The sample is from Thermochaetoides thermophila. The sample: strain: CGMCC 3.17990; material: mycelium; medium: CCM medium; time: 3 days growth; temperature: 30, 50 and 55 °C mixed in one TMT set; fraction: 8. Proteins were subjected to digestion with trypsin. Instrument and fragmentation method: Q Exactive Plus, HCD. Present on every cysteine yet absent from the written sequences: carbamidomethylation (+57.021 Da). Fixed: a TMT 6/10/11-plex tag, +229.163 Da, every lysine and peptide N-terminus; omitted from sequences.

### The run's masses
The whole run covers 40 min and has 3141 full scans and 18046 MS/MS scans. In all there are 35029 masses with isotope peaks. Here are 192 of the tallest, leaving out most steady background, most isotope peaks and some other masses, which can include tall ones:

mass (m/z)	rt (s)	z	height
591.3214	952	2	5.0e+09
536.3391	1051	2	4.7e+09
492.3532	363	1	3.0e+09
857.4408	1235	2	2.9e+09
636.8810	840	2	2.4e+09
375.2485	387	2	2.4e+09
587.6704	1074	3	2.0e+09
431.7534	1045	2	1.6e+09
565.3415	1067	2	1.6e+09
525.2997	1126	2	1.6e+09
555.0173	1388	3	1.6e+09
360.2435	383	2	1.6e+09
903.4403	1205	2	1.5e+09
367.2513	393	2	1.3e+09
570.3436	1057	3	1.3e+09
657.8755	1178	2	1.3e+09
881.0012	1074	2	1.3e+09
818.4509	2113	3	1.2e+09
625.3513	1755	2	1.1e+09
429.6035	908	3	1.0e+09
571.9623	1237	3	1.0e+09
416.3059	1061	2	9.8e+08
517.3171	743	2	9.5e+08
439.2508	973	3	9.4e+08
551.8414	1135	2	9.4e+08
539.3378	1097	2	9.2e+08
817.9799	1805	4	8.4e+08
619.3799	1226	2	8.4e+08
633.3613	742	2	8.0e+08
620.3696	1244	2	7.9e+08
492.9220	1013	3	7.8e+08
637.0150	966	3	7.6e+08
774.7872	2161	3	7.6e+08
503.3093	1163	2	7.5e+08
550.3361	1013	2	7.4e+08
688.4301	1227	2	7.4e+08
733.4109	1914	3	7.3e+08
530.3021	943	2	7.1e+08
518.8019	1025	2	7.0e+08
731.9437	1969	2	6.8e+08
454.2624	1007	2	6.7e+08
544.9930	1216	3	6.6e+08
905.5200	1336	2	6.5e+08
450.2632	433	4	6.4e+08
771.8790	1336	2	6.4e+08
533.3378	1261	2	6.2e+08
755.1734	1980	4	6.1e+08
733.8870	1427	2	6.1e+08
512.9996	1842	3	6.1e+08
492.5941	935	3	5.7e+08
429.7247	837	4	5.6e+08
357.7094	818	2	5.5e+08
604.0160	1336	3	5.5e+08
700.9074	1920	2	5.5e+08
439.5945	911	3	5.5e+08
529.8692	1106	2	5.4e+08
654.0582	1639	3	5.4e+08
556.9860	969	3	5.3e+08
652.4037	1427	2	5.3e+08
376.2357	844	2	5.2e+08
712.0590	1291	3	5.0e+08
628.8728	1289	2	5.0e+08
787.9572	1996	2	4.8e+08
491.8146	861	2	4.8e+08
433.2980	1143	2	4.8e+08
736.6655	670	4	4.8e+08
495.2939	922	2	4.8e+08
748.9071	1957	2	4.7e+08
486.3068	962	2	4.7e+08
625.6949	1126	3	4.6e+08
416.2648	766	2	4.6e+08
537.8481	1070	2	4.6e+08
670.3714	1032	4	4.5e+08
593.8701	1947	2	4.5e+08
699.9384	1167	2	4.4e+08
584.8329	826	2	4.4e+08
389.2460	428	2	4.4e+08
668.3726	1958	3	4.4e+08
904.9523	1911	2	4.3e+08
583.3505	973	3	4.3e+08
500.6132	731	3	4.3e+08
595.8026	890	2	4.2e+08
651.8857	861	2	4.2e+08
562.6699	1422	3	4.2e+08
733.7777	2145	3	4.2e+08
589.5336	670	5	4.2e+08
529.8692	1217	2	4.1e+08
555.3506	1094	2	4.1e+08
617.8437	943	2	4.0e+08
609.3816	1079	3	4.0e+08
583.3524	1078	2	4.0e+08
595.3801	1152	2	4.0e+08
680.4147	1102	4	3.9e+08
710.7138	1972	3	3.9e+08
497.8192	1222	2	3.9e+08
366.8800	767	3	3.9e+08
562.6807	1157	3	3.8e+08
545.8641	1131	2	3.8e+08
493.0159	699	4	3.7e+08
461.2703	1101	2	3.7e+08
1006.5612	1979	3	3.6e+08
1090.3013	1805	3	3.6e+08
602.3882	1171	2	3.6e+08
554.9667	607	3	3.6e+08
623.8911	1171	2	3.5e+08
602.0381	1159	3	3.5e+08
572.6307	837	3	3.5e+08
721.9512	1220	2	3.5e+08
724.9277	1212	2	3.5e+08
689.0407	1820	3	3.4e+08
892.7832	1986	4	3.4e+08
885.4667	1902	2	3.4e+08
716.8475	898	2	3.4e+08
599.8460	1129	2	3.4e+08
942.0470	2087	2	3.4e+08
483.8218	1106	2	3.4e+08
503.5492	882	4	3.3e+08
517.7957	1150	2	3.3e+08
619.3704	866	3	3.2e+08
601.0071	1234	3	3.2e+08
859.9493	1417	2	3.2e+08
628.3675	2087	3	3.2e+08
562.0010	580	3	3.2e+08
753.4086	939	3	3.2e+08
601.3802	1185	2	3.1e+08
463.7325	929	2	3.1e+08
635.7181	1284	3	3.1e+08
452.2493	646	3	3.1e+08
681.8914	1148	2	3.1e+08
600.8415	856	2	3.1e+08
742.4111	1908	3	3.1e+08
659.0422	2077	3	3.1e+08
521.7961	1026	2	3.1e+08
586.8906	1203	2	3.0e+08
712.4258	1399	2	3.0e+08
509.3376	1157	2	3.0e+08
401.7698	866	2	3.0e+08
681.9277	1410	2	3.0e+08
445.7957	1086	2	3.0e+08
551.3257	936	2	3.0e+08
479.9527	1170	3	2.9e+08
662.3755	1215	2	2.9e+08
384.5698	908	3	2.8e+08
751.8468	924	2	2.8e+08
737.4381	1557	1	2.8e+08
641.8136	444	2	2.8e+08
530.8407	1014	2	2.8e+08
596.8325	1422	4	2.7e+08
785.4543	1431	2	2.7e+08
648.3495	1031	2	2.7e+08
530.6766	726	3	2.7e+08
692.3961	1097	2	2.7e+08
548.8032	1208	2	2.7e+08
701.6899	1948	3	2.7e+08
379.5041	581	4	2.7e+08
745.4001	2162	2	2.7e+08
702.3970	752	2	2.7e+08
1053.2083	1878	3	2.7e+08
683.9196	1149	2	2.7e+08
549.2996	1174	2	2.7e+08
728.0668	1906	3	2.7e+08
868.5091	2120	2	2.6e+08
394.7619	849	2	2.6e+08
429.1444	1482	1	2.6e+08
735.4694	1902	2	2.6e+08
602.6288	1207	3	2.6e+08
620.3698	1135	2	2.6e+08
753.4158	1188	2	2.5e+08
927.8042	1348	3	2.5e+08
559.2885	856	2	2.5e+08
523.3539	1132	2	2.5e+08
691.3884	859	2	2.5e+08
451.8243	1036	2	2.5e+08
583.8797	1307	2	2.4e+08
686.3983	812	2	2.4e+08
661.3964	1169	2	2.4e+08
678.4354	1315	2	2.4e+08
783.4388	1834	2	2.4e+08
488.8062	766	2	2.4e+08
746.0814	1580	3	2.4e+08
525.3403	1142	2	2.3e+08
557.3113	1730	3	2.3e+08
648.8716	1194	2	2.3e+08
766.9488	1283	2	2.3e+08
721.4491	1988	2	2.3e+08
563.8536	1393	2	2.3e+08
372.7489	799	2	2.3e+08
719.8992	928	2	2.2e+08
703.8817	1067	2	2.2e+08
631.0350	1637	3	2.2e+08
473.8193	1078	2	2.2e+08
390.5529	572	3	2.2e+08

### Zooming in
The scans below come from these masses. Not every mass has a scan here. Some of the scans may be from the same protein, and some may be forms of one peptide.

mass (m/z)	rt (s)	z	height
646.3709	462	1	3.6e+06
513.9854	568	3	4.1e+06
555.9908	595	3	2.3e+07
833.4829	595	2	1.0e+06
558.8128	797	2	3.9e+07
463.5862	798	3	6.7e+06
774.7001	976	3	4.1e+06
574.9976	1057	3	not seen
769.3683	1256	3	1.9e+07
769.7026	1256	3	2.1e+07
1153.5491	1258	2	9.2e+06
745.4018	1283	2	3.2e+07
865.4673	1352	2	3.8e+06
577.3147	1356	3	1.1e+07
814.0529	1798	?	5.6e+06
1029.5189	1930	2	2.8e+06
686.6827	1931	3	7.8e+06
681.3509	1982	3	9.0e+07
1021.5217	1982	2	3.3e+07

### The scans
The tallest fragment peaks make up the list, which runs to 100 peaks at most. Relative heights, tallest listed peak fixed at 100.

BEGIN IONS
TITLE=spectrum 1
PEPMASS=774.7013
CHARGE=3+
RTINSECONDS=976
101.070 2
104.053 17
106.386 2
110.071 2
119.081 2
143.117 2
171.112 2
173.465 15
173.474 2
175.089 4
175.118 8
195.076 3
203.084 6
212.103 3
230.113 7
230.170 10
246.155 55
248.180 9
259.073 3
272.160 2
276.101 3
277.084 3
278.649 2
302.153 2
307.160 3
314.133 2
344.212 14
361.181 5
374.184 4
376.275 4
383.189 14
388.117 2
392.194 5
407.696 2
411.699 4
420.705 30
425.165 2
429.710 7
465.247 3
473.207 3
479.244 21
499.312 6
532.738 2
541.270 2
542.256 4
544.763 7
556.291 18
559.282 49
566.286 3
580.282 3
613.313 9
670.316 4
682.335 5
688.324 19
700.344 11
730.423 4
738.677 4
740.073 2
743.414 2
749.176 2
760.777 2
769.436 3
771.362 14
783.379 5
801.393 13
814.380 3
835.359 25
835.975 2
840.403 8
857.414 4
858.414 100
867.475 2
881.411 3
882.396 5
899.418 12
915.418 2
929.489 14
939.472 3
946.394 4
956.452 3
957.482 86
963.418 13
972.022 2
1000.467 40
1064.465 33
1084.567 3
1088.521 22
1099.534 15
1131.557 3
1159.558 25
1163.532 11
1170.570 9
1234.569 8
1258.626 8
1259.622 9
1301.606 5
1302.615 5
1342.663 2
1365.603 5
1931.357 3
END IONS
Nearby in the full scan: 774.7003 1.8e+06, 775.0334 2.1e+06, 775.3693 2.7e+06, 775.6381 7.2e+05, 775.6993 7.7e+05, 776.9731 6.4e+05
Peak annotations:
- Imm-Q, 101.070
- Imm-M, 104.053
- int(AV-CO), 143.117
- int(AV), 171.112
- int(MA-CO), 175.089
- y1, 175.118
- int(MA), 203.084
- int(TQ-H2O), 212.103
- int(TQ), 230.113
- whole tag, 230.170
- y2, 246.155
- int(M(+15.99)E-H2O), 259.073
- int(AVT), 272.160
- int(QM(+15.99)), 276.101
- int(M(+15.99)E), 277.084
- int(VMA), 302.153
- int(PTD), 314.133
- b1, 344.212
- y3, 361.181
- y8-H2O 2+, 473.207
- y9 2+, 532.738
- y5-H2O, 541.270
- y5-NH3, 542.256
- b3, 556.291
- y5, 559.282
- b4, 613.313
- y6-H2O, 670.316
- b5-H2O, 682.335
- y6, 688.324
- b5, 700.344
- y7-CH4SO, 771.362
- b6-H2O, 783.379
- b6, 801.393
- y7, 835.359
- b7-H2O, 840.403
- b7, 858.414
- y8-CH4SO, 899.418
- a8, 929.489
- b8-H2O, 939.472
- y8-NH3, 946.394
- b8, 957.482
- y8, 963.418
- y9-CH4SO, 1000.467
- y9, 1064.465
- b9, 1088.521
- y10-CH4SO, 1099.534
- a10, 1131.557
- b10, 1159.558
- y10, 1163.532
- y11-CH4SO, 1170.570
- y11, 1234.569
- b11, 1258.626
- b11 iso1, 1259.622
- y12-CH4SO, 1301.606
- y12-CH4SO iso1, 1302.615
- y12, 1365.603
Ranked matches:
1. NPDGSTGVMAVTQM(+15.99)EPTDAR 99%
Source protein: Aminopeptidase (CTHT_0067310, G0SGR7, Chaetomium thermophilum)

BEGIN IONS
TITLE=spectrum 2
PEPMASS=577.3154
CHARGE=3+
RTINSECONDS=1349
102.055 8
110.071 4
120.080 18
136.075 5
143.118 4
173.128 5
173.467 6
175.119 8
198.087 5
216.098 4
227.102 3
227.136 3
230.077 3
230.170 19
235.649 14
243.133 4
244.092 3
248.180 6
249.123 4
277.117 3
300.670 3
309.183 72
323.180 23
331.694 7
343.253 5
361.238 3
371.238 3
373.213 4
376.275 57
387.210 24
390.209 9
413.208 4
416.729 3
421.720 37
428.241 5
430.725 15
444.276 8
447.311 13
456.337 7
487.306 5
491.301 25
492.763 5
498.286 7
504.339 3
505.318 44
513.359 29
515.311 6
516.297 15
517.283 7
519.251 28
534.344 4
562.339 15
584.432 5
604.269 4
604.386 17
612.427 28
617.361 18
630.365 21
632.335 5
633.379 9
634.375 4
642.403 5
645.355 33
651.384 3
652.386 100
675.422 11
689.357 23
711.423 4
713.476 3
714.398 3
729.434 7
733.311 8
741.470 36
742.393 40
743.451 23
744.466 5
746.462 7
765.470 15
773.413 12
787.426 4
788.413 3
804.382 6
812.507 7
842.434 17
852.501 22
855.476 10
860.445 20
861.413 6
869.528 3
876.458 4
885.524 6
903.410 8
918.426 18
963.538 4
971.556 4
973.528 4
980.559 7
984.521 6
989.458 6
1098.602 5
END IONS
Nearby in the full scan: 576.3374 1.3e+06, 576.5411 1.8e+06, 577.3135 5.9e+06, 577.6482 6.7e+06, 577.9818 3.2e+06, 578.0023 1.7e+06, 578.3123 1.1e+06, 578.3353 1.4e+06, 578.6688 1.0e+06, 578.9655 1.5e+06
Peak annotations:
- Imm-E, 102.055
- y1, 175.119
- whole tag, 230.170
- b1, 343.253
- y3, 390.209
- b2, 456.337
- b3, 513.359
- y4, 519.251
- a4, 584.432
- b4, 612.427
- y5, 632.335
- y6, 689.357
- a5, 713.476
- b5, 741.470
- y7, 804.382
- b6, 812.507
- y8, 861.413
- b7, 869.528
- y9, 918.426
- y10, 989.458
- b10, 1098.602
Ranked matches:
1. LLGVEAGGDGIETNR 99%
Source protein: Tryptophan synthase (CTHT_0000630, G0RYU7, Chaetomium thermophilum)

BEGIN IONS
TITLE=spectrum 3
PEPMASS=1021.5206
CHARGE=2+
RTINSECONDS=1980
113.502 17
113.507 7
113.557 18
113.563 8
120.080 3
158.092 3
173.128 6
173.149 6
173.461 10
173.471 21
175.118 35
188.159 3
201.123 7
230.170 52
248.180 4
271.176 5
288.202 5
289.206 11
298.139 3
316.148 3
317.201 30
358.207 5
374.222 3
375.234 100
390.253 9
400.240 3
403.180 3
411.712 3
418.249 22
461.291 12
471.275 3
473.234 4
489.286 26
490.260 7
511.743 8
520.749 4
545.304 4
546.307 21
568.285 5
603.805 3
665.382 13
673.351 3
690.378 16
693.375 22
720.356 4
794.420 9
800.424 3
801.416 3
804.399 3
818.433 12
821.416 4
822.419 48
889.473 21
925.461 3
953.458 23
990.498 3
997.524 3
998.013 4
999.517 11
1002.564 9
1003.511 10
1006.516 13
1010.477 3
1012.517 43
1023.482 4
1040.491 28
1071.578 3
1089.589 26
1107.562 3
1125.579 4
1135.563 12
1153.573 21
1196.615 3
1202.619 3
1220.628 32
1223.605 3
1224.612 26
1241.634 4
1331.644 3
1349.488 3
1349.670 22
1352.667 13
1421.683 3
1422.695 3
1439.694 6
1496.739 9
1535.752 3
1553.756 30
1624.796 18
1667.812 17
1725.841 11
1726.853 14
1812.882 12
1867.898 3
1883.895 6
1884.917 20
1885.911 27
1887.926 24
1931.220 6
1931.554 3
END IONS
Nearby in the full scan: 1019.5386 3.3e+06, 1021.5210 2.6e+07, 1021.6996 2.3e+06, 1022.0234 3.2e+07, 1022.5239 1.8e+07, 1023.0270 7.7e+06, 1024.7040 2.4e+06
Peak annotations:
- Imm-F, 120.080
- y1-NH3, 158.092
- int(SL-CO), 173.128
- y1, 175.118
- int(SL), 201.123
- whole tag, 230.170
- y2-NH3, 271.176
- y2, 288.202
- a1, 289.206
- int(SLD-H2O), 298.139
- int(SLD), 316.148
- b1, 317.201
- y3-NH3, 358.207
- y3, 375.234
- a2, 390.253
- b2-H2O, 400.240
- int(SLDS), 403.180
- b2, 418.249
- a3, 461.291
- b3-H2O, 471.275
- y4-NH3, 473.234
- b3, 489.286
- y4, 490.260
- b4, 546.307
- a5, 665.382
- y6-NH3, 673.351
- y6, 690.378
- b5, 693.375
- a6, 794.420
- y7-H2O, 800.424
- y7-NH3, 801.416
- b6-H2O, 804.399
- y7, 818.433
- b6, 822.419
- y8, 889.473
- a7, 925.461
- b7, 953.458
- y9, 1002.564
- parent-H2O 2+, 1012.517
- b8, 1040.491
- y10-H2O, 1071.578
- y10, 1089.589
- a9, 1125.579
- b9-H2O, 1135.563
- b9, 1153.573
- a10, 1196.615
- y11-H2O, 1202.619
- y11, 1220.628
- b10, 1224.612
- y12, 1349.670
- b11, 1352.667
- b12-H2O, 1421.683
- b12-H2O iso1, 1422.695
- b12, 1439.694
- y13, 1496.739
- b13-NH3, 1535.752
- y14, 1553.756
- y15, 1624.796
- b14, 1667.812
- y16, 1725.841
- y16 iso1, 1726.853
Ranked matches:
1. STAGFEMSLAQSLDSIR 99%
Source protein: Aminopeptidase (CTHT_0067310, G0SGR7, Chaetomium thermophilum)

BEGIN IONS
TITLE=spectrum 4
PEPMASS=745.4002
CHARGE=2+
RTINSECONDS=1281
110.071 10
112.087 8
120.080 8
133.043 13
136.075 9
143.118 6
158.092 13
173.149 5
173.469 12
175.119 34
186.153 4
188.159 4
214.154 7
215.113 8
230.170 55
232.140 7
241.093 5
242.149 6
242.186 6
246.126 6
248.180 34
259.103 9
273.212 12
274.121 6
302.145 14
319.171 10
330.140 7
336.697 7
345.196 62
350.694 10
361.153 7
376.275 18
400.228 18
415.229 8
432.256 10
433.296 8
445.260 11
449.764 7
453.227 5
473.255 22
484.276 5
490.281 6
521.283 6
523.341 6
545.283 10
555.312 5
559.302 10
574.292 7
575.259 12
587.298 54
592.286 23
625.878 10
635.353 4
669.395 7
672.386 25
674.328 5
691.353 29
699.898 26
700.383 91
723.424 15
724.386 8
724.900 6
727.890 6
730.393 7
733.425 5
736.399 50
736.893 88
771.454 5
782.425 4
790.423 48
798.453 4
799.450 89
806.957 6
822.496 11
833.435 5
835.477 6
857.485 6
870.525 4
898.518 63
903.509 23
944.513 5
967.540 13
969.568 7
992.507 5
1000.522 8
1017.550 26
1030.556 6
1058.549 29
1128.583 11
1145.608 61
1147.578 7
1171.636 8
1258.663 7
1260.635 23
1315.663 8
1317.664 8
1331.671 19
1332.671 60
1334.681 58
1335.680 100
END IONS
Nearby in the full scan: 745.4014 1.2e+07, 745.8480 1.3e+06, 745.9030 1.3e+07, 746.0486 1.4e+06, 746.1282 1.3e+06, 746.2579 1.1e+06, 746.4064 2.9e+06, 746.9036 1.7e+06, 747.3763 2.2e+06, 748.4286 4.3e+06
Peak annotations:
- Imm-R-NH3, 112.087
- Imm-C(cam), 133.043
- y1-NH3, 158.092
- y1, 175.119
- y2-NH3, 215.113
- whole tag, 230.170
- y2, 232.140
- int(CL-CO), 246.126
- int(CL), 274.121
- y3-NH3, 302.145
- y3, 319.171
- b1, 345.196
- int(CLS), 361.153
- y4-NH3, 415.229
- y4, 432.256
- a2, 445.260
- b2, 473.255
- a3, 559.302
- y5-NH3, 575.259
- b3, 587.298
- y5, 592.286
- a4, 672.386
- y6-NH3, 674.328
- y6, 691.353
- b4, 700.383
- parent-H2O 2+, 736.399
- parent-NH3 2+, 736.893
- a5, 771.454
- b5-NH3, 782.425
- y7, 790.423
- b5, 799.450
- a6, 870.525
- b6, 898.518
- y8, 903.509
- y9-NH3, 1000.522
- y9, 1017.550
- a7, 1030.556
- b7, 1058.549
- y10-NH3, 1128.583
- y10, 1145.608
- b8, 1171.636
- b9, 1258.663
Ranked matches:
1. DQNIVVCLSGR 99%
Source protein: Tryptophan synthase (CTHT_0000630, G0RYU7, Chaetomium thermophilum)

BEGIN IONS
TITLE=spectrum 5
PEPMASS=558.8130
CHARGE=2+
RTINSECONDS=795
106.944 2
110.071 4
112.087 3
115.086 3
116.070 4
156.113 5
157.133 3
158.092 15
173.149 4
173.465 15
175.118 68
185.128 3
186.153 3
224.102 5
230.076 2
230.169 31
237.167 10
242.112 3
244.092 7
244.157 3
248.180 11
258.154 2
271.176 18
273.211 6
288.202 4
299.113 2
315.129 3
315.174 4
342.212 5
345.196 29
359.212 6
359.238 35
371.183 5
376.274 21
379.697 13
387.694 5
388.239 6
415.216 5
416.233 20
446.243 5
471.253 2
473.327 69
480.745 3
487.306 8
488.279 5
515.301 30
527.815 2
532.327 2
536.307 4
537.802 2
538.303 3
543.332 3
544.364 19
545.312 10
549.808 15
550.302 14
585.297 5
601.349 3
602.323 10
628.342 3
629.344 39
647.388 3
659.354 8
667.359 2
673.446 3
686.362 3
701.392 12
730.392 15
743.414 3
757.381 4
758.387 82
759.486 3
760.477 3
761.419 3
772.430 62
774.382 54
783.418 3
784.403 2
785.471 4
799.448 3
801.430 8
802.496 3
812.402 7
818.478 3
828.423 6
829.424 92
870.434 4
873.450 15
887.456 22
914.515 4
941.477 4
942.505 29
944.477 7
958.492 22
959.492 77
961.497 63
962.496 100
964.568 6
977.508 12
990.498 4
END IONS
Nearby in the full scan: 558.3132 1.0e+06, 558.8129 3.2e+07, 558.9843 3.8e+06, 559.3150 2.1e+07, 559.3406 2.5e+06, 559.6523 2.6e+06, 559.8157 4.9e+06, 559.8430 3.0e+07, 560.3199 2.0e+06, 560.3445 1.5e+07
Peak annotations:
- Imm-R-NH3, 112.087
- int(AL-CO), 157.133
- y1-NH3, 158.092
- y1, 175.118
- int(AL), 185.128
- whole tag, 230.169
- int(NE), 244.092
- y2-NH3, 271.176
- y2, 288.202
- int(NEA), 315.129
- y3-NH3, 342.212
- b1, 345.196
- y3, 359.238
- a2, 388.239
- b2, 416.233
- y4-NH3, 471.253
- a3, 487.306
- y4, 488.279
- b3, 515.301
- parent-H2O 2+, 549.808
- parent-NH3 2+, 550.302
- y5-NH3, 585.297
- a4, 601.349
- y5, 602.323
- b4, 629.344
- y6, 701.392
- a5, 730.392
- b5, 758.387
- y7, 772.430
- a6, 801.430
- b6-NH3, 812.402
- b6, 829.424
- a7, 914.515
- b7, 942.505
Ranked matches:
1. DAVNEALR 99%
Source protein: Tryptophan synthase (CTHT_0000630, G0RYU7, Chaetomium thermophilum)

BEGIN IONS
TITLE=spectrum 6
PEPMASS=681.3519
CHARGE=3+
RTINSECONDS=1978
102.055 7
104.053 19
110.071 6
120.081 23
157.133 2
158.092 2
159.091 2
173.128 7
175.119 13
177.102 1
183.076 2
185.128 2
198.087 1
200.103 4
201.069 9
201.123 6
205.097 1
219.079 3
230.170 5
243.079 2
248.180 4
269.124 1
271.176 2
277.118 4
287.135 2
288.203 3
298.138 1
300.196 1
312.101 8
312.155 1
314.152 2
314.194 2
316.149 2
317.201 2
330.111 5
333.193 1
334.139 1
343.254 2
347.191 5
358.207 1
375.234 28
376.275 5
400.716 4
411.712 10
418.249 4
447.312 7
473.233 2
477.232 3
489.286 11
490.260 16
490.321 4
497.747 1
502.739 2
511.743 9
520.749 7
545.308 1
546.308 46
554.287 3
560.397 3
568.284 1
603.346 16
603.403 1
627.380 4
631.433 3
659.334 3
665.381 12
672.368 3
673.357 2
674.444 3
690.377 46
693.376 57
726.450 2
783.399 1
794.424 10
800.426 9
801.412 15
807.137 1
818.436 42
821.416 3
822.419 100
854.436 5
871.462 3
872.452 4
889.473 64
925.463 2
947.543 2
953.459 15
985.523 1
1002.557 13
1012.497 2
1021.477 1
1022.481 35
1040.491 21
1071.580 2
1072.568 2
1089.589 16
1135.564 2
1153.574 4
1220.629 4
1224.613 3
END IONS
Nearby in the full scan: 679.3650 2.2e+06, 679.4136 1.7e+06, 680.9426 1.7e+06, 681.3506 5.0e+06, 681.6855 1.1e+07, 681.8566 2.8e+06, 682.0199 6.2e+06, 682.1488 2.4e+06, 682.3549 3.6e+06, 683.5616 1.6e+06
The same neutral mass as scan 3, at another charge and at about the same time. The peaks in common include scan 3's y3, y4, y6, y7, y8, y9, y10 and y11.
Peak annotations:
- Imm-E, 102.055
- Imm-M, 104.053
- Imm-F, 120.081
- int(LA-CO), 157.133
- y1-NH3, 158.092
- int(SL-CO), 173.128
- y1, 175.119
- int(GF-CO), 177.102
- int(LA), 185.128
- int(AQ), 200.103
- int(MS-H2O), 201.069
- int(SL), 201.123
- int(GF), 205.097
- int(MS), 219.079
- whole tag, 230.170
- int(AQS-H2O), 269.124
- y2-NH3, 271.176
- int(FE), 277.118
- int(AQS), 287.135
- y2, 288.203
- int(SLD-H2O), 298.138
- int(SLD), 316.149
- b1, 317.201
- int(GFE), 334.139
- y3-NH3, 358.207
- y3, 375.234
- y7-H2O 2+, 400.716
- b2, 418.249
- y4-NH3, 473.233
- b3, 489.286
- y4, 490.260
- b4, 546.308
- y5, 603.346
- a5, 665.381
- y6-H2O, 672.368
- y6-NH3, 673.357
- y6, 690.377
- b5, 693.376
- a6, 794.424
- y7-H2O, 800.426
- y7-NH3, 801.412
- y7, 818.436
- b6, 822.419
- y8-H2O, 871.462
- y8-NH3, 872.452
- y8, 889.473
- a7, 925.463
- b7, 953.459
- y9-NH3, 985.523
- y9, 1002.557
- a8, 1012.497
- b8-H2O, 1022.481
- b8, 1040.491
- y10-H2O, 1071.580
- y10-NH3, 1072.568
- y10, 1089.589
- b9-H2O, 1135.564
- b9, 1153.574
- y11, 1220.629
- b10, 1224.613
Ranked matches:
1. STAGFEMSLAQSLDSIR 99%
Source protein: Aminopeptidase (CTHT_0067310, G0SGR7, Chaetomium thermophilum)

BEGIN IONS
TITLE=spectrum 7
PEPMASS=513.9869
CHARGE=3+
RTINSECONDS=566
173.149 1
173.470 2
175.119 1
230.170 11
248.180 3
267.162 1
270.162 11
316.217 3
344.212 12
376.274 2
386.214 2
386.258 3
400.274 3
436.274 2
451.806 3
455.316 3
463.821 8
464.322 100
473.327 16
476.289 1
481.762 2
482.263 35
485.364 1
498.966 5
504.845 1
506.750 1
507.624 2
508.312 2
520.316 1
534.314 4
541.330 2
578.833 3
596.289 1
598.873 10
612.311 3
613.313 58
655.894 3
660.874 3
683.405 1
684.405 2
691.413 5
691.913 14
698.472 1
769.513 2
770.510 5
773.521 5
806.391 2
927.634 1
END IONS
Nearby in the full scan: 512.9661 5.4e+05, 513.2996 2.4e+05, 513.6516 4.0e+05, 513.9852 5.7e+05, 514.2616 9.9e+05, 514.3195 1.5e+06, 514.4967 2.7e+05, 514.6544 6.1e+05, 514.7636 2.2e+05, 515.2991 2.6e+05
Peak annotations:
- whole tag, 230.170
- a1, 316.217
- b1, 344.212
- y1, 376.274
- y2-H2O, 455.316
- y4 2+, 464.322
- y2, 473.327
- parent-NH3 3+, 508.312
- b6 2+, 534.314
- b4-NH3, 596.289
- y7 2+, 598.873
- b4, 613.313
- y4, 927.634
Ranked matches:
1. NPGDPKPK 95%
Source protein: Putative membrane bound hemoprotein (CTHT_0041440, G0SA93, Chaetomium thermophilum)

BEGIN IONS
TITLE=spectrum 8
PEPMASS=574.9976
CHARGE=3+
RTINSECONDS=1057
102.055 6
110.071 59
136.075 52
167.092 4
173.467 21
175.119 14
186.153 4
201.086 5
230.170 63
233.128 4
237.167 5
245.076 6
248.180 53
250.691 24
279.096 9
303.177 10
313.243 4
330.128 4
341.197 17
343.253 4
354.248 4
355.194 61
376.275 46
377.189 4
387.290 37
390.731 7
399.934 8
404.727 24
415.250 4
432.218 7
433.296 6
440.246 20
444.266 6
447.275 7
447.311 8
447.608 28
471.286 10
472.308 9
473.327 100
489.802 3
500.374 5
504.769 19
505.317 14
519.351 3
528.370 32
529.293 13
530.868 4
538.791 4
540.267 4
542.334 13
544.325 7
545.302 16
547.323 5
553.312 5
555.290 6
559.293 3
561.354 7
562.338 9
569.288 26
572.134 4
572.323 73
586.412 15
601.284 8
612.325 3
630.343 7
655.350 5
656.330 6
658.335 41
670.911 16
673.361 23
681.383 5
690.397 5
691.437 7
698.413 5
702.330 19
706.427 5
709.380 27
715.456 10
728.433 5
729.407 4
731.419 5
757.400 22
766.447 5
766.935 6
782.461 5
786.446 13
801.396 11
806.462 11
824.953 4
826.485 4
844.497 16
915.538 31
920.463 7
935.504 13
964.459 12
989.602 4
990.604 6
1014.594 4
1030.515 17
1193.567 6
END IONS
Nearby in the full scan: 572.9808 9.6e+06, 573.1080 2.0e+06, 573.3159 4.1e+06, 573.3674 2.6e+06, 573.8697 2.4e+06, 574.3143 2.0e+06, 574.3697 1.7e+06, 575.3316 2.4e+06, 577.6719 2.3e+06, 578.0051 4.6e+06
Peak annotations:
- Imm-E, 102.055
- Imm-H, 110.071
- whole tag, 230.170
- y2 2+, 237.167
- int(AEE), 330.128
- b4 2+, 355.194
- y1, 376.275
- b5 2+, 404.727
- b6 2+, 440.246
- b2, 444.266
- y2, 473.327
- b7 2+, 504.769
- a3, 544.325
- b3-NH3, 555.290
- b8 2+, 569.288
- b3, 572.323
- y3, 586.412
- y10-NH3 2+, 681.383
- b4, 709.380
- y4, 715.456
- y5-H2O, 826.485
- y5, 844.497
- y6, 915.538
- y7, 1014.594
Ranked matches:
1. DVQHVAEELPK 99%
Source protein: Tryptophan synthase (CTHT_0000630, G0RYU7, Chaetomium thermophilum)

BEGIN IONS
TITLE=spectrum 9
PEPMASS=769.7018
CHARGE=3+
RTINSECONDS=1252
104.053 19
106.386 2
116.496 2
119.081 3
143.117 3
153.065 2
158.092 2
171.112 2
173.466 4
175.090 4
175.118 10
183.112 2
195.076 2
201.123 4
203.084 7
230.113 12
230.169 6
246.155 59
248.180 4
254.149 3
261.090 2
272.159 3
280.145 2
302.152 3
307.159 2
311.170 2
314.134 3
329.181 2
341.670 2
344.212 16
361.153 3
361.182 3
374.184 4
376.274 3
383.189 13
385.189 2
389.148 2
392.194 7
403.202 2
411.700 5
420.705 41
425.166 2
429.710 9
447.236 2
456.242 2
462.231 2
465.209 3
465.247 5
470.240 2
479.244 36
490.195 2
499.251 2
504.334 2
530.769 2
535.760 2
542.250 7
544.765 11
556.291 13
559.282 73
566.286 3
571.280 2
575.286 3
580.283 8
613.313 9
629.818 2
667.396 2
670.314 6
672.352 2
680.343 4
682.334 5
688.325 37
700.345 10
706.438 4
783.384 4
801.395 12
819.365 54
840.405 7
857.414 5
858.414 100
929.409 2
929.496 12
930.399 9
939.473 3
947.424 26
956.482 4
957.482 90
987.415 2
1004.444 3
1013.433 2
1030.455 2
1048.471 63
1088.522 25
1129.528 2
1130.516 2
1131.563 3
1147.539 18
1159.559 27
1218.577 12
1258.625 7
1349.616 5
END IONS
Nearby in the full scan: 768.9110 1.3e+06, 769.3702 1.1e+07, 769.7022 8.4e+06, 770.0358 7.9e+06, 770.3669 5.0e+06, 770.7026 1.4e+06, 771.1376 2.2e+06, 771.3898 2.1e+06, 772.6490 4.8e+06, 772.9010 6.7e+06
Peak annotations:
- Imm-M, 104.053
- int(AV-CO), 143.117
- y1-NH3, 158.092
- int(AV), 171.112
- int(MA-CO), 175.090
- y1, 175.118
- int(VT-H2O), 183.112
- int(VT), 201.123
- int(MA), 203.084
- int(TQ), 230.113
- whole tag, 230.169
- y2, 246.155
- int(AVT-H2O), 254.149
- int(ME), 261.090
- int(AVT), 272.159
- y5 2+, 280.145
- int(VMA), 302.152
- int(VTQ-H2O), 311.170
- int(PTD), 314.134
- int(VTQ), 329.181
- b1, 344.212
- int(TQM), 361.153
- y3, 361.182
- int(QME), 389.148
- int(MAVT), 403.202
- y4, 462.231
- y8-H2O 2+, 465.209
- int(TQME), 490.195
- y5-NH3, 542.250
- b3, 556.291
- y5, 559.282
- b4, 613.313
- y6-H2O, 670.314
- a5, 672.352
- b5-H2O, 682.334
- y6, 688.325
- b5, 700.345
- b6-H2O, 783.384
- b6, 801.395
- y7, 819.365
- b7-H2O, 840.405
- b7, 858.414
- y8-H2O, 929.409
- y8-NH3, 930.399
- b8-H2O, 939.473
- y8, 947.424
- b8, 957.482
- y9-H2O, 1030.455
- y9, 1048.471
- b9, 1088.522
- y10-H2O, 1129.528
- y10-NH3, 1130.516
- a10, 1131.563
- y10, 1147.539
- b10, 1159.559
- y11, 1218.577
- b11, 1258.625
- y12, 1349.616
Ranked matches:
1. NPDGSTGVMAVTQMEPTDAR at M+1 99%
Source protein: Aminopeptidase (CTHT_0067310, G0SGR7, Chaetomium thermophilum)

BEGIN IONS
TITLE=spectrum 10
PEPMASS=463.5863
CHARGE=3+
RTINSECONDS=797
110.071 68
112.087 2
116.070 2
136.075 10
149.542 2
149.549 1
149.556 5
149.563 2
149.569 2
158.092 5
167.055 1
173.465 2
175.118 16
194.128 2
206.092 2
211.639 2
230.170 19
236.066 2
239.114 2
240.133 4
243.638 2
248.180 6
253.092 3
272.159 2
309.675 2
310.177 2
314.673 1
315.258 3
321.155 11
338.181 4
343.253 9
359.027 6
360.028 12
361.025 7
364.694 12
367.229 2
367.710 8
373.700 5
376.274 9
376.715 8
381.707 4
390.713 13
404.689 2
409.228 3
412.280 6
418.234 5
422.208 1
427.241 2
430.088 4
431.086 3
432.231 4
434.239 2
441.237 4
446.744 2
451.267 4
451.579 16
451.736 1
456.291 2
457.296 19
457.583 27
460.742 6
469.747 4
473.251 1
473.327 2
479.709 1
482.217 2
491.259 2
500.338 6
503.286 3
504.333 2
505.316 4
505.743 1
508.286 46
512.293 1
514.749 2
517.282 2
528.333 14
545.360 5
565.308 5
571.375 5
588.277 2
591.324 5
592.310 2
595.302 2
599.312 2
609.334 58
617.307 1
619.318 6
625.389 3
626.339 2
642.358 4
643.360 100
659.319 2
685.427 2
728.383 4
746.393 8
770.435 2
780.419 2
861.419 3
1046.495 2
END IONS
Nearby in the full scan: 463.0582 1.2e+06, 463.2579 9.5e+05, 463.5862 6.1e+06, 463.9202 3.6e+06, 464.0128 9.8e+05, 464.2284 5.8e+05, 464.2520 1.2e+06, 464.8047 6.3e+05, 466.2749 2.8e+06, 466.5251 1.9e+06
Peak annotations:
- Imm-H, 110.071
- Imm-R-NH3, 112.087
- Imm-Y, 136.075
- y1-NH3, 158.092
- y1, 175.118
- whole tag, 230.170
- int(HT), 239.114
- int(N(+0.98)H), 253.092
- int(TGL), 272.159
- a1, 315.258
- y2-NH3, 321.155
- y2, 338.181
- b1, 343.253
- y6-H2O 2+, 364.694
- y6 2+, 373.700
- b5-H2O 2+, 381.707
- b5 2+, 390.713
- y7-H2O 2+, 422.208
- b6-H2O 2+, 432.231
- y3-NH3, 434.239
- b6 2+, 441.237
- y3, 451.267
- b2, 457.296
- parent-H2O 3+, 457.583
- b7-H2O 2+, 460.742
- b7 2+, 469.747
- y4-NH3, 491.259
- a3, 500.338
- y4, 508.286
- y9-H2O 2+, 514.749
- b8-H2O 2+, 517.282
- b3, 528.333
- y5-H2O, 591.324
- y5-NH3, 592.310
- b9-NH3 2+, 599.312
- y5, 609.334
- b4-NH3, 626.339
- b4, 643.360
- y6-H2O, 728.383
- y6, 746.393
- b5, 780.419
- y7, 861.419
- y9, 1046.495
Ranked matches:
1. LNAN(+0.98)HTGLYR 99%
Source protein: Aminopeptidase (CTHT_0067310, G0SGR7, Chaetomium thermophilum)

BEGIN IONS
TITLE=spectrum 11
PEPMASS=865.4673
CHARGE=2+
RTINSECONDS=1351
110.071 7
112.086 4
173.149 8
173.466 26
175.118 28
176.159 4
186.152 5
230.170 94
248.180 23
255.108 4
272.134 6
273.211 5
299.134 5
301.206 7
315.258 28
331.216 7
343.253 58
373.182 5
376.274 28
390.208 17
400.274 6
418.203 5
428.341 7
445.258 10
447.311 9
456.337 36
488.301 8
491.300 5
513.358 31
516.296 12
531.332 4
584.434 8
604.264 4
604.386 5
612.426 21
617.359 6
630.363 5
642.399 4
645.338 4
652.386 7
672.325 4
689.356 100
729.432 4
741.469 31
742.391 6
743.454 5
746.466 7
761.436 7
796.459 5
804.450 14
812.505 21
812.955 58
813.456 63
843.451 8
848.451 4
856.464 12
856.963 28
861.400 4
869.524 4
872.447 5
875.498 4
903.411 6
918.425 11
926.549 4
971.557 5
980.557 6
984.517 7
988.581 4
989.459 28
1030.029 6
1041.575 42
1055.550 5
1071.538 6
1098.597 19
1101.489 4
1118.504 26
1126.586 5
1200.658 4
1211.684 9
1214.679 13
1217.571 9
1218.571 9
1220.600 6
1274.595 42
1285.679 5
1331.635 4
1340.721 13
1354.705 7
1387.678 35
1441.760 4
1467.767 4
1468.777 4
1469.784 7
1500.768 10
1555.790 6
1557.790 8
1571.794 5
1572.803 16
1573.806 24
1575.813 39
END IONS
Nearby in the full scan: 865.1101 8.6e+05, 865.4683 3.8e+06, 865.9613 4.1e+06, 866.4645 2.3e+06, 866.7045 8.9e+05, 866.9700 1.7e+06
The same neutral mass as scan 2, at another charge and at about the same time. Recurring here: scan 2's b7, b10, y1, y3, y6, y8, y9 and y10.
Peak annotations:
- Imm-R-NH3, 112.086
- y1, 175.118
- whole tag, 230.170
- y2-NH3, 272.134
- a1, 315.258
- b1, 343.253
- y3-NH3, 373.182
- y3, 390.208
- a2, 428.341
- b2, 456.337
- b3, 513.358
- a4, 584.434
- b4, 612.426
- y6-NH3, 672.325
- y6, 689.356
- b5, 741.469
- b6, 812.505
- parent-H2O 2+, 856.464
- y8, 861.400
- b7, 869.524
- y9, 918.425
- b8, 926.549
- y10, 989.459
- b9, 1041.575
- b10, 1098.597
- y11, 1118.504
- b11, 1211.684
- y12, 1217.571
- y12 iso1, 1218.571
- y13, 1274.595
- b12, 1340.721
- y14, 1387.678
- b13, 1441.760
Ranked matches:
1. LLGVEAGGDGIETNR 99%
Source protein: Tryptophan synthase (CTHT_0000630, G0RYU7, Chaetomium thermophilum)

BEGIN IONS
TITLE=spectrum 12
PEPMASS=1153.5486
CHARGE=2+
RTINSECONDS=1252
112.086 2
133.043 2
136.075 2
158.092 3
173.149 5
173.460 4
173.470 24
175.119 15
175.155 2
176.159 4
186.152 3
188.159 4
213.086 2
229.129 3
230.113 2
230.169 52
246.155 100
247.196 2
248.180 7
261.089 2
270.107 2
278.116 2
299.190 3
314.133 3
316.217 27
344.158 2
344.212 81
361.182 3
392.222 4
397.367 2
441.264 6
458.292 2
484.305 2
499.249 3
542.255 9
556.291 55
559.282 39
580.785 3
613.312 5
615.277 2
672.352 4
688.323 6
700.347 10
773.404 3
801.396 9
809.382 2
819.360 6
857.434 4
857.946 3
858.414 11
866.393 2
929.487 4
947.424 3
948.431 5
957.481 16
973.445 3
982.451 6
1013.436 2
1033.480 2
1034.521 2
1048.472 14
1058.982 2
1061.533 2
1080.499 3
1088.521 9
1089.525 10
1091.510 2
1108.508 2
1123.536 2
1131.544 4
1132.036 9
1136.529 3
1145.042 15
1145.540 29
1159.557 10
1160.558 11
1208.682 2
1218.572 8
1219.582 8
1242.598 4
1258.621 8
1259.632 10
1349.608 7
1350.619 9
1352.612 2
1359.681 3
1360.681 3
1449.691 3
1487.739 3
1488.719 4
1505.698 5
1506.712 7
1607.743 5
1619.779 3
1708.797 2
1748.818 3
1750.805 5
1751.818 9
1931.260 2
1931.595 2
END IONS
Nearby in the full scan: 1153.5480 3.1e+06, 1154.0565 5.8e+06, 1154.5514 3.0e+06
Compared with scan 1, the neutral mass is about 16.00 Da lighter. Shared peaks include scan 1's b9, b10, b11, y1, y2, y3, y5 and y6. Moved by the same mass: scan 1's y7 to 819.360, y8 to 947.424, y9 to 1048.472, y11 to 1218.572, y12 to 1349.608.
Peak annotations:
- Imm-R-NH3, 112.086
- y1-NH3, 158.092
- y1, 175.119
- int(PD), 213.086
- y2-NH3, 229.129
- int(TQ), 230.113
- whole tag, 230.169
- y2, 246.155
- int(ME), 261.089
- int(PDG), 270.107
- int(PTD), 314.133
- a1, 316.217
- y3-NH3, 344.158
- b1, 344.212
- y3, 361.182
- b2, 441.264
- y5-NH3, 542.255
- b3, 556.291
- y5, 559.282
- b4, 613.312
- a5, 672.352
- y6, 688.323
- b5, 700.347
- b6, 801.396
- y7, 819.360
- b7, 858.414
- a8, 929.487
- y8, 947.424
- b8, 957.481
- y9, 1048.472
- b9, 1088.521
- b9 iso1, 1089.525
- parent-NH3 2+, 1145.042
- parent-NH3 2+ iso1, 1145.540
- b10, 1159.557
- b10 iso1, 1160.558
- y11, 1218.572
- y11 iso1, 1219.582
- b11, 1258.621
- b11 iso1, 1259.632
- y12, 1349.608
- y12 iso1, 1350.619
- b12, 1359.681
- b12 iso1, 1360.681
- b13, 1487.739
- y14, 1505.698
- y14 iso1, 1506.712
- y17, 1750.805
- y17 iso1, 1751.818
Ranked matches:
1. NPDGSTGVMAVTQMEPTDAR 99%
Source protein: Aminopeptidase (CTHT_0067310, G0SGR7, Chaetomium thermophilum)

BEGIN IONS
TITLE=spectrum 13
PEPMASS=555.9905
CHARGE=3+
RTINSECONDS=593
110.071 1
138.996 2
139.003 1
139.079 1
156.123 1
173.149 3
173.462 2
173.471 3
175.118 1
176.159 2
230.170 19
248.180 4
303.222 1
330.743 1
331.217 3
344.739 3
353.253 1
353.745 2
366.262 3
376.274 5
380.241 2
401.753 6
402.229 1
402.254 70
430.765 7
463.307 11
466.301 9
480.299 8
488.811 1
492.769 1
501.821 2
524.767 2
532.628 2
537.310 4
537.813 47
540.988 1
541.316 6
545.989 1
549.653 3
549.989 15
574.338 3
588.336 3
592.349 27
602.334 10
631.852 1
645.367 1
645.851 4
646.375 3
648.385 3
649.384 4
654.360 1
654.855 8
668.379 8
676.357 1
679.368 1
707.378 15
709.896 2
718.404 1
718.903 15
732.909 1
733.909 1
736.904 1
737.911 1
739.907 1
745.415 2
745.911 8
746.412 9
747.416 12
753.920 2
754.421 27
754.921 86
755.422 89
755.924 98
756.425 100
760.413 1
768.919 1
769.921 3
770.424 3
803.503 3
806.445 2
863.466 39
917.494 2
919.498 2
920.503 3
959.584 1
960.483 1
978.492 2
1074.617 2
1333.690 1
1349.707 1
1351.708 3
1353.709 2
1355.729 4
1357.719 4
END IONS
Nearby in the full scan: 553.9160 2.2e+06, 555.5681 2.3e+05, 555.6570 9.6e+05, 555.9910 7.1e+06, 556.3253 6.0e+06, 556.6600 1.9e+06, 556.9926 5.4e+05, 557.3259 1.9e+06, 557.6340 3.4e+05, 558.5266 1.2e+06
Peak annotations:
- whole tag, 230.170
- a1, 303.222
- b1, 331.217
- b2 2+, 344.739
- y1, 376.274
- b3 2+, 402.254
- b4 2+, 430.765
- y2, 463.307
- b5 2+, 480.299
- b6 2+, 537.813
- parent-H2O 3+, 549.989
- y3-H2O, 574.338
- y3, 592.349
- b7 2+, 602.334
- b8 2+, 645.851
- y8 2+, 668.379
- y4, 707.378
- b3, 803.503
- y5, 806.445
- y6, 863.466
- b5, 959.584
- y7-H2O, 960.483
- y7, 978.492
- b6, 1074.617
Ranked matches:
1. TKDGVDESK 99%
Source protein: Aminopeptidase (CTHT_0067310, G0SGR7, Chaetomium thermophilum)

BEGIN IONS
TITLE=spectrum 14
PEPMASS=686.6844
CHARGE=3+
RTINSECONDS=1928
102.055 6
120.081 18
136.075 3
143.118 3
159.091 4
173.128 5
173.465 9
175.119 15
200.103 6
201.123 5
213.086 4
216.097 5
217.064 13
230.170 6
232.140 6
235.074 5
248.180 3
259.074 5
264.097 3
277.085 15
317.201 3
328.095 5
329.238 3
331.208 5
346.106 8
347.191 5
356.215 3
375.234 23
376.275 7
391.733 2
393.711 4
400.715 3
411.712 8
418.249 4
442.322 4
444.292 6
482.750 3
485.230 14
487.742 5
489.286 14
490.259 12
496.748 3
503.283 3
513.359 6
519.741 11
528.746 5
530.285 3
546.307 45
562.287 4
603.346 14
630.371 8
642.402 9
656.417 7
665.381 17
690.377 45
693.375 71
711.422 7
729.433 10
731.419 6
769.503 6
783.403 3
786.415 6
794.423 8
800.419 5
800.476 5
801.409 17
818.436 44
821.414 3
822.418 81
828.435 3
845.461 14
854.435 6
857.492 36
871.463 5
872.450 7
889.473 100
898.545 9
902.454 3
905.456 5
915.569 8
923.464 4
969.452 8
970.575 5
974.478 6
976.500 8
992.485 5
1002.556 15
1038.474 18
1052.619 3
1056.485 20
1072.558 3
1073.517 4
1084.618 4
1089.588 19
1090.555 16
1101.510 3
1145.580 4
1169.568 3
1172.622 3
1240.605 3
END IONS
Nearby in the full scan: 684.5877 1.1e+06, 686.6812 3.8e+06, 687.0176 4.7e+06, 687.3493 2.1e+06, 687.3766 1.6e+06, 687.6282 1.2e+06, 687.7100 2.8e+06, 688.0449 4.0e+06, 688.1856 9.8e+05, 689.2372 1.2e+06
Against scan 6, the neutral mass is about 16.00 Da heavier. The peaks in common include that scan's y3, y4, y5, y6, y7, y8, y9 and y10. Moved by the same mass: that scan's b7 to 969.452, b8 to 1056.485, b9 to 1169.568, b10 to 1240.605.
Peak annotations:
- Imm-E, 102.055
- Imm-F, 120.081
- int(SL-CO), 173.128
- y1, 175.119
- int(AQ), 200.103
- int(SL), 201.123
- int(QS), 216.097
- int(M(+15.99)S-H2O), 217.064
- whole tag, 230.170
- int(M(+15.99)S), 235.074
- int(EM(+15.99)-H2O), 259.074
- int(EM(+15.99)), 277.085
- b1, 317.201
- y3, 375.234
- y7-H2O 2+, 400.715
- b2, 418.249
- b3, 489.286
- y4, 490.259
- b4, 546.307
- y5, 603.346
- a5, 665.381
- y6, 690.377
- b5, 693.375
- a6, 794.423
- y7-H2O, 800.419
- y7-NH3, 801.409
- y7, 818.436
- b6, 822.418
- y8-H2O, 871.463
- y8-NH3, 872.450
- y8, 889.473
- b7-CH4SO, 905.456
- b7, 969.452
- b8-CH4SO, 992.485
- y9, 1002.556
- b8-H2O, 1038.474
- b8, 1056.485
- y10-NH3, 1072.558
- y10, 1089.588
- b9, 1169.568
- y11-CH4SO, 1172.622
- b10, 1240.605
Ranked matches:
1. STAGFEM(+15.99)SLAQSLDSIR 99%
Source protein: Aminopeptidase (CTHT_0067310, G0SGR7, Chaetomium thermophilum)
Another precursor seems to contribute: VLAESAGINMNTWIVGR, 3+, precursor 687.38. Ions: y2 232.140, y3 331.208, b2 442.322, y4 444.292, b3 513.359, y5 630.371, b4 642.402, b5 729.433, y6 731.419, y7 845.461, b7 857.492, b8 970.575, y8 976.500, b9 1084.618

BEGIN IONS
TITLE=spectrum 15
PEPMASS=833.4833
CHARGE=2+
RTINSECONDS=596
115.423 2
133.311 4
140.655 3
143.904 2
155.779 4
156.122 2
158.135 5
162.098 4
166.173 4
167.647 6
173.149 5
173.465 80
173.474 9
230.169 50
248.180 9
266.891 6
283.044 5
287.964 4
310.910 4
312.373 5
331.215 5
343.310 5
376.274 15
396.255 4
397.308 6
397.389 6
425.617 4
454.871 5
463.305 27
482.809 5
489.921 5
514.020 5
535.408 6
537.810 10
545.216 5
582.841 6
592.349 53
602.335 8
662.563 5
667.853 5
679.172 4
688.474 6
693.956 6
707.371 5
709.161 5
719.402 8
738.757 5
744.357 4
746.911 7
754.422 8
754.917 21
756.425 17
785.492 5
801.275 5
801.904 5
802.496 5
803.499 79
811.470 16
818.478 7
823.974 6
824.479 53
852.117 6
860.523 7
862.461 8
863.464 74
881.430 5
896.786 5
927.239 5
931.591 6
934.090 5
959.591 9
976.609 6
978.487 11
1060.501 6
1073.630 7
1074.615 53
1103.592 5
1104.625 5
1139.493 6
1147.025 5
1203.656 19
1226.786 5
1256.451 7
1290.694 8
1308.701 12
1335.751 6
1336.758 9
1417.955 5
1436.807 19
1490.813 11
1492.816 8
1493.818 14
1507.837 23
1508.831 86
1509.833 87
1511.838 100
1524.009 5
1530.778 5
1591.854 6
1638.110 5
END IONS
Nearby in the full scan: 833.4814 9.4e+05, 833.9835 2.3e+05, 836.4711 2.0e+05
The same neutral mass as scan 13, at another charge and at about the same time. Shared peaks include that scan's b6 2+, b7 2+, y1, y2, y3, y4, y6 and y7.
Peak annotations:
- whole tag, 230.169
- b1, 331.215
- y1, 376.274
- y2, 463.305
- b6 2+, 537.810
- y3, 592.349
- b7 2+, 602.335
- b2, 688.474
- y4, 707.371
- b3-H2O, 785.492
- b3, 803.499
- parent-H2O 2+, 824.479
- b4, 860.523
- y6, 863.464
- a5, 931.591
- b5, 959.591
- y7, 978.487
- b6, 1074.615
- b7, 1203.656
- b8, 1290.694
- y8, 1335.751
- y8 iso1, 1336.758
Ranked matches:
1. TKDGVDESK 99%
Source protein: Aminopeptidase (CTHT_0067310, G0SGR7, Chaetomium thermophilum)

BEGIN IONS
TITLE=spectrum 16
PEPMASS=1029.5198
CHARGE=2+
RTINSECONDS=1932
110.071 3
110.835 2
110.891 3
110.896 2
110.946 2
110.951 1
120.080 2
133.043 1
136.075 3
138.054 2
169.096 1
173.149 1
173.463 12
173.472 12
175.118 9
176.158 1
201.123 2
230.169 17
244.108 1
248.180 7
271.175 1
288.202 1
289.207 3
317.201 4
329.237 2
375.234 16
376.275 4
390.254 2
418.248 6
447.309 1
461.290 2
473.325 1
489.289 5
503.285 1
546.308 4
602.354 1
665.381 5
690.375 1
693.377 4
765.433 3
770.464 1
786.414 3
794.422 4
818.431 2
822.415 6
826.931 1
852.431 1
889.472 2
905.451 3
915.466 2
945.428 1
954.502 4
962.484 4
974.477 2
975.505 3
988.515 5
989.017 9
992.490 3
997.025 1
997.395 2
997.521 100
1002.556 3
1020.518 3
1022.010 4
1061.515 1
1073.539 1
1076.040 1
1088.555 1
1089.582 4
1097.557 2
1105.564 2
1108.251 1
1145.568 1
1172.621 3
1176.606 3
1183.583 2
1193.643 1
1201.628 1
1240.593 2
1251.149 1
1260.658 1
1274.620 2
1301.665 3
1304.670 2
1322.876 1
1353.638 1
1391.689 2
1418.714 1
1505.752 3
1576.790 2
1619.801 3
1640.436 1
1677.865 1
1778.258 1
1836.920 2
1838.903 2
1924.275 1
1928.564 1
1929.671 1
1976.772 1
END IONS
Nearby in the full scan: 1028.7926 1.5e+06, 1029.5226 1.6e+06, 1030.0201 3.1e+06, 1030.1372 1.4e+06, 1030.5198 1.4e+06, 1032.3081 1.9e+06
The same neutral mass as scan 14, at another charge and at about the same time. Recurring here: that scan's b10, y1, y3, y6, y7, y8, y9 and y10.
Peak annotations:
- Imm-F, 120.080
- y1, 175.118
- whole tag, 230.169
- y2-NH3, 271.175
- y2, 288.202
- a1, 289.207
- b1, 317.201
- y3, 375.234
- a2, 390.254
- b2, 418.248
- a3, 461.290
- b3, 489.289
- b4, 546.308
- a5, 665.381
- y6, 690.375
- b5, 693.377
- a6, 794.422
- y7, 818.431
- b6, 822.415
- y8, 889.472
- b7-CH4SO, 905.451
- b8-CH4SO, 992.490
- parent-CH4SO 2+, 997.521
- y9, 1002.556
- parent-H2O 2+, 1020.518
- y10, 1089.582
- b9-CH4SO, 1105.564
- y11-CH4SO, 1172.621
- b10-CH4SO, 1176.606
- b10, 1240.593
- y12-CH4SO, 1301.665
- b11-CH4SO, 1304.670
- b12-CH4SO, 1391.689
- y14-CH4SO, 1505.752
- y15-CH4SO, 1576.790
- b14-CH4SO, 1619.801
Ranked matches:
1. STAGFEM(+15.99)SLAQSLDSIR 99%
Source protein: Aminopeptidase (CTHT_0067310, G0SGR7, Chaetomium thermophilum)

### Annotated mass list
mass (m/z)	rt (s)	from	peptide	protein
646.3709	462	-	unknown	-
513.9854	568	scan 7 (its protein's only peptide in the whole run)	NPGDPKPK	Putative membrane bound hemoprotein (G0SA93) (rests on one peptide)
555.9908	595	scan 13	TKDGVDESK	Aminopeptidase (G0SGR7)
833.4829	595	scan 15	TKDGVDESK	Aminopeptidase (G0SGR7)
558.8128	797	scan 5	DAVNEALR	Tryptophan synthase (G0RYU7)
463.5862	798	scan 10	LNAN(+0.98)HTGLYR	Aminopeptidase (G0SGR7)
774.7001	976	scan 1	NPDGSTGVMAVTQM(+15.99)EPTDAR	Aminopeptidase (G0SGR7)
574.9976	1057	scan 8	DVQHVAEELPK	Tryptophan synthase (G0RYU7)
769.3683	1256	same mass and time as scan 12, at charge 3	NPDGSTGVMAVTQMEPTDAR	Aminopeptidase (G0SGR7)
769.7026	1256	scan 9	NPDGSTGVMAVTQMEPTDAR at M+1	Aminopeptidase (G0SGR7)
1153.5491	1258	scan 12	NPDGSTGVMAVTQMEPTDAR	Aminopeptidase (G0SGR7)
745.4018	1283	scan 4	DQNIVVCLSGR	Tryptophan synthase (G0RYU7)
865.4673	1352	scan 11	LLGVEAGGDGIETNR	Tryptophan synthase (G0RYU7)
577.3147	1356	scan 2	LLGVEAGGDGIETNR	Tryptophan synthase (G0RYU7)
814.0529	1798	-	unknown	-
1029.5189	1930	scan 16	STAGFEM(+15.99)SLAQSLDSIR	Aminopeptidase (G0SGR7)
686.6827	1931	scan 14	STAGFEM(+15.99)SLAQSLDSIR	Aminopeptidase (G0SGR7)
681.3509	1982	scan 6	STAGFEMSLAQSLDSIR	Aminopeptidase (G0SGR7)
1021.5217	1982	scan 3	STAGFEMSLAQSLDSIR	Aminopeptidase (G0SGR7)

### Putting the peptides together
- Scans 1, 3, 6, 9, 10, 12, 13, 14, 15 and 16: 4 peptides of Aminopeptidase (CTHT_0067310, G0SGR7, Chaetomium thermophilum). These scans cover residues 135-154, 519-527, 547-556 and 845-861 of its 885 residues.
- Scans 2, 4, 5, 8 and 11: 4 peptides of Tryptophan synthase (CTHT_0000630, G0RYU7, Chaetomium thermophilum). These scans cover residues 469-476, 553-567, 669-679 and 683-693 of its 704 residues.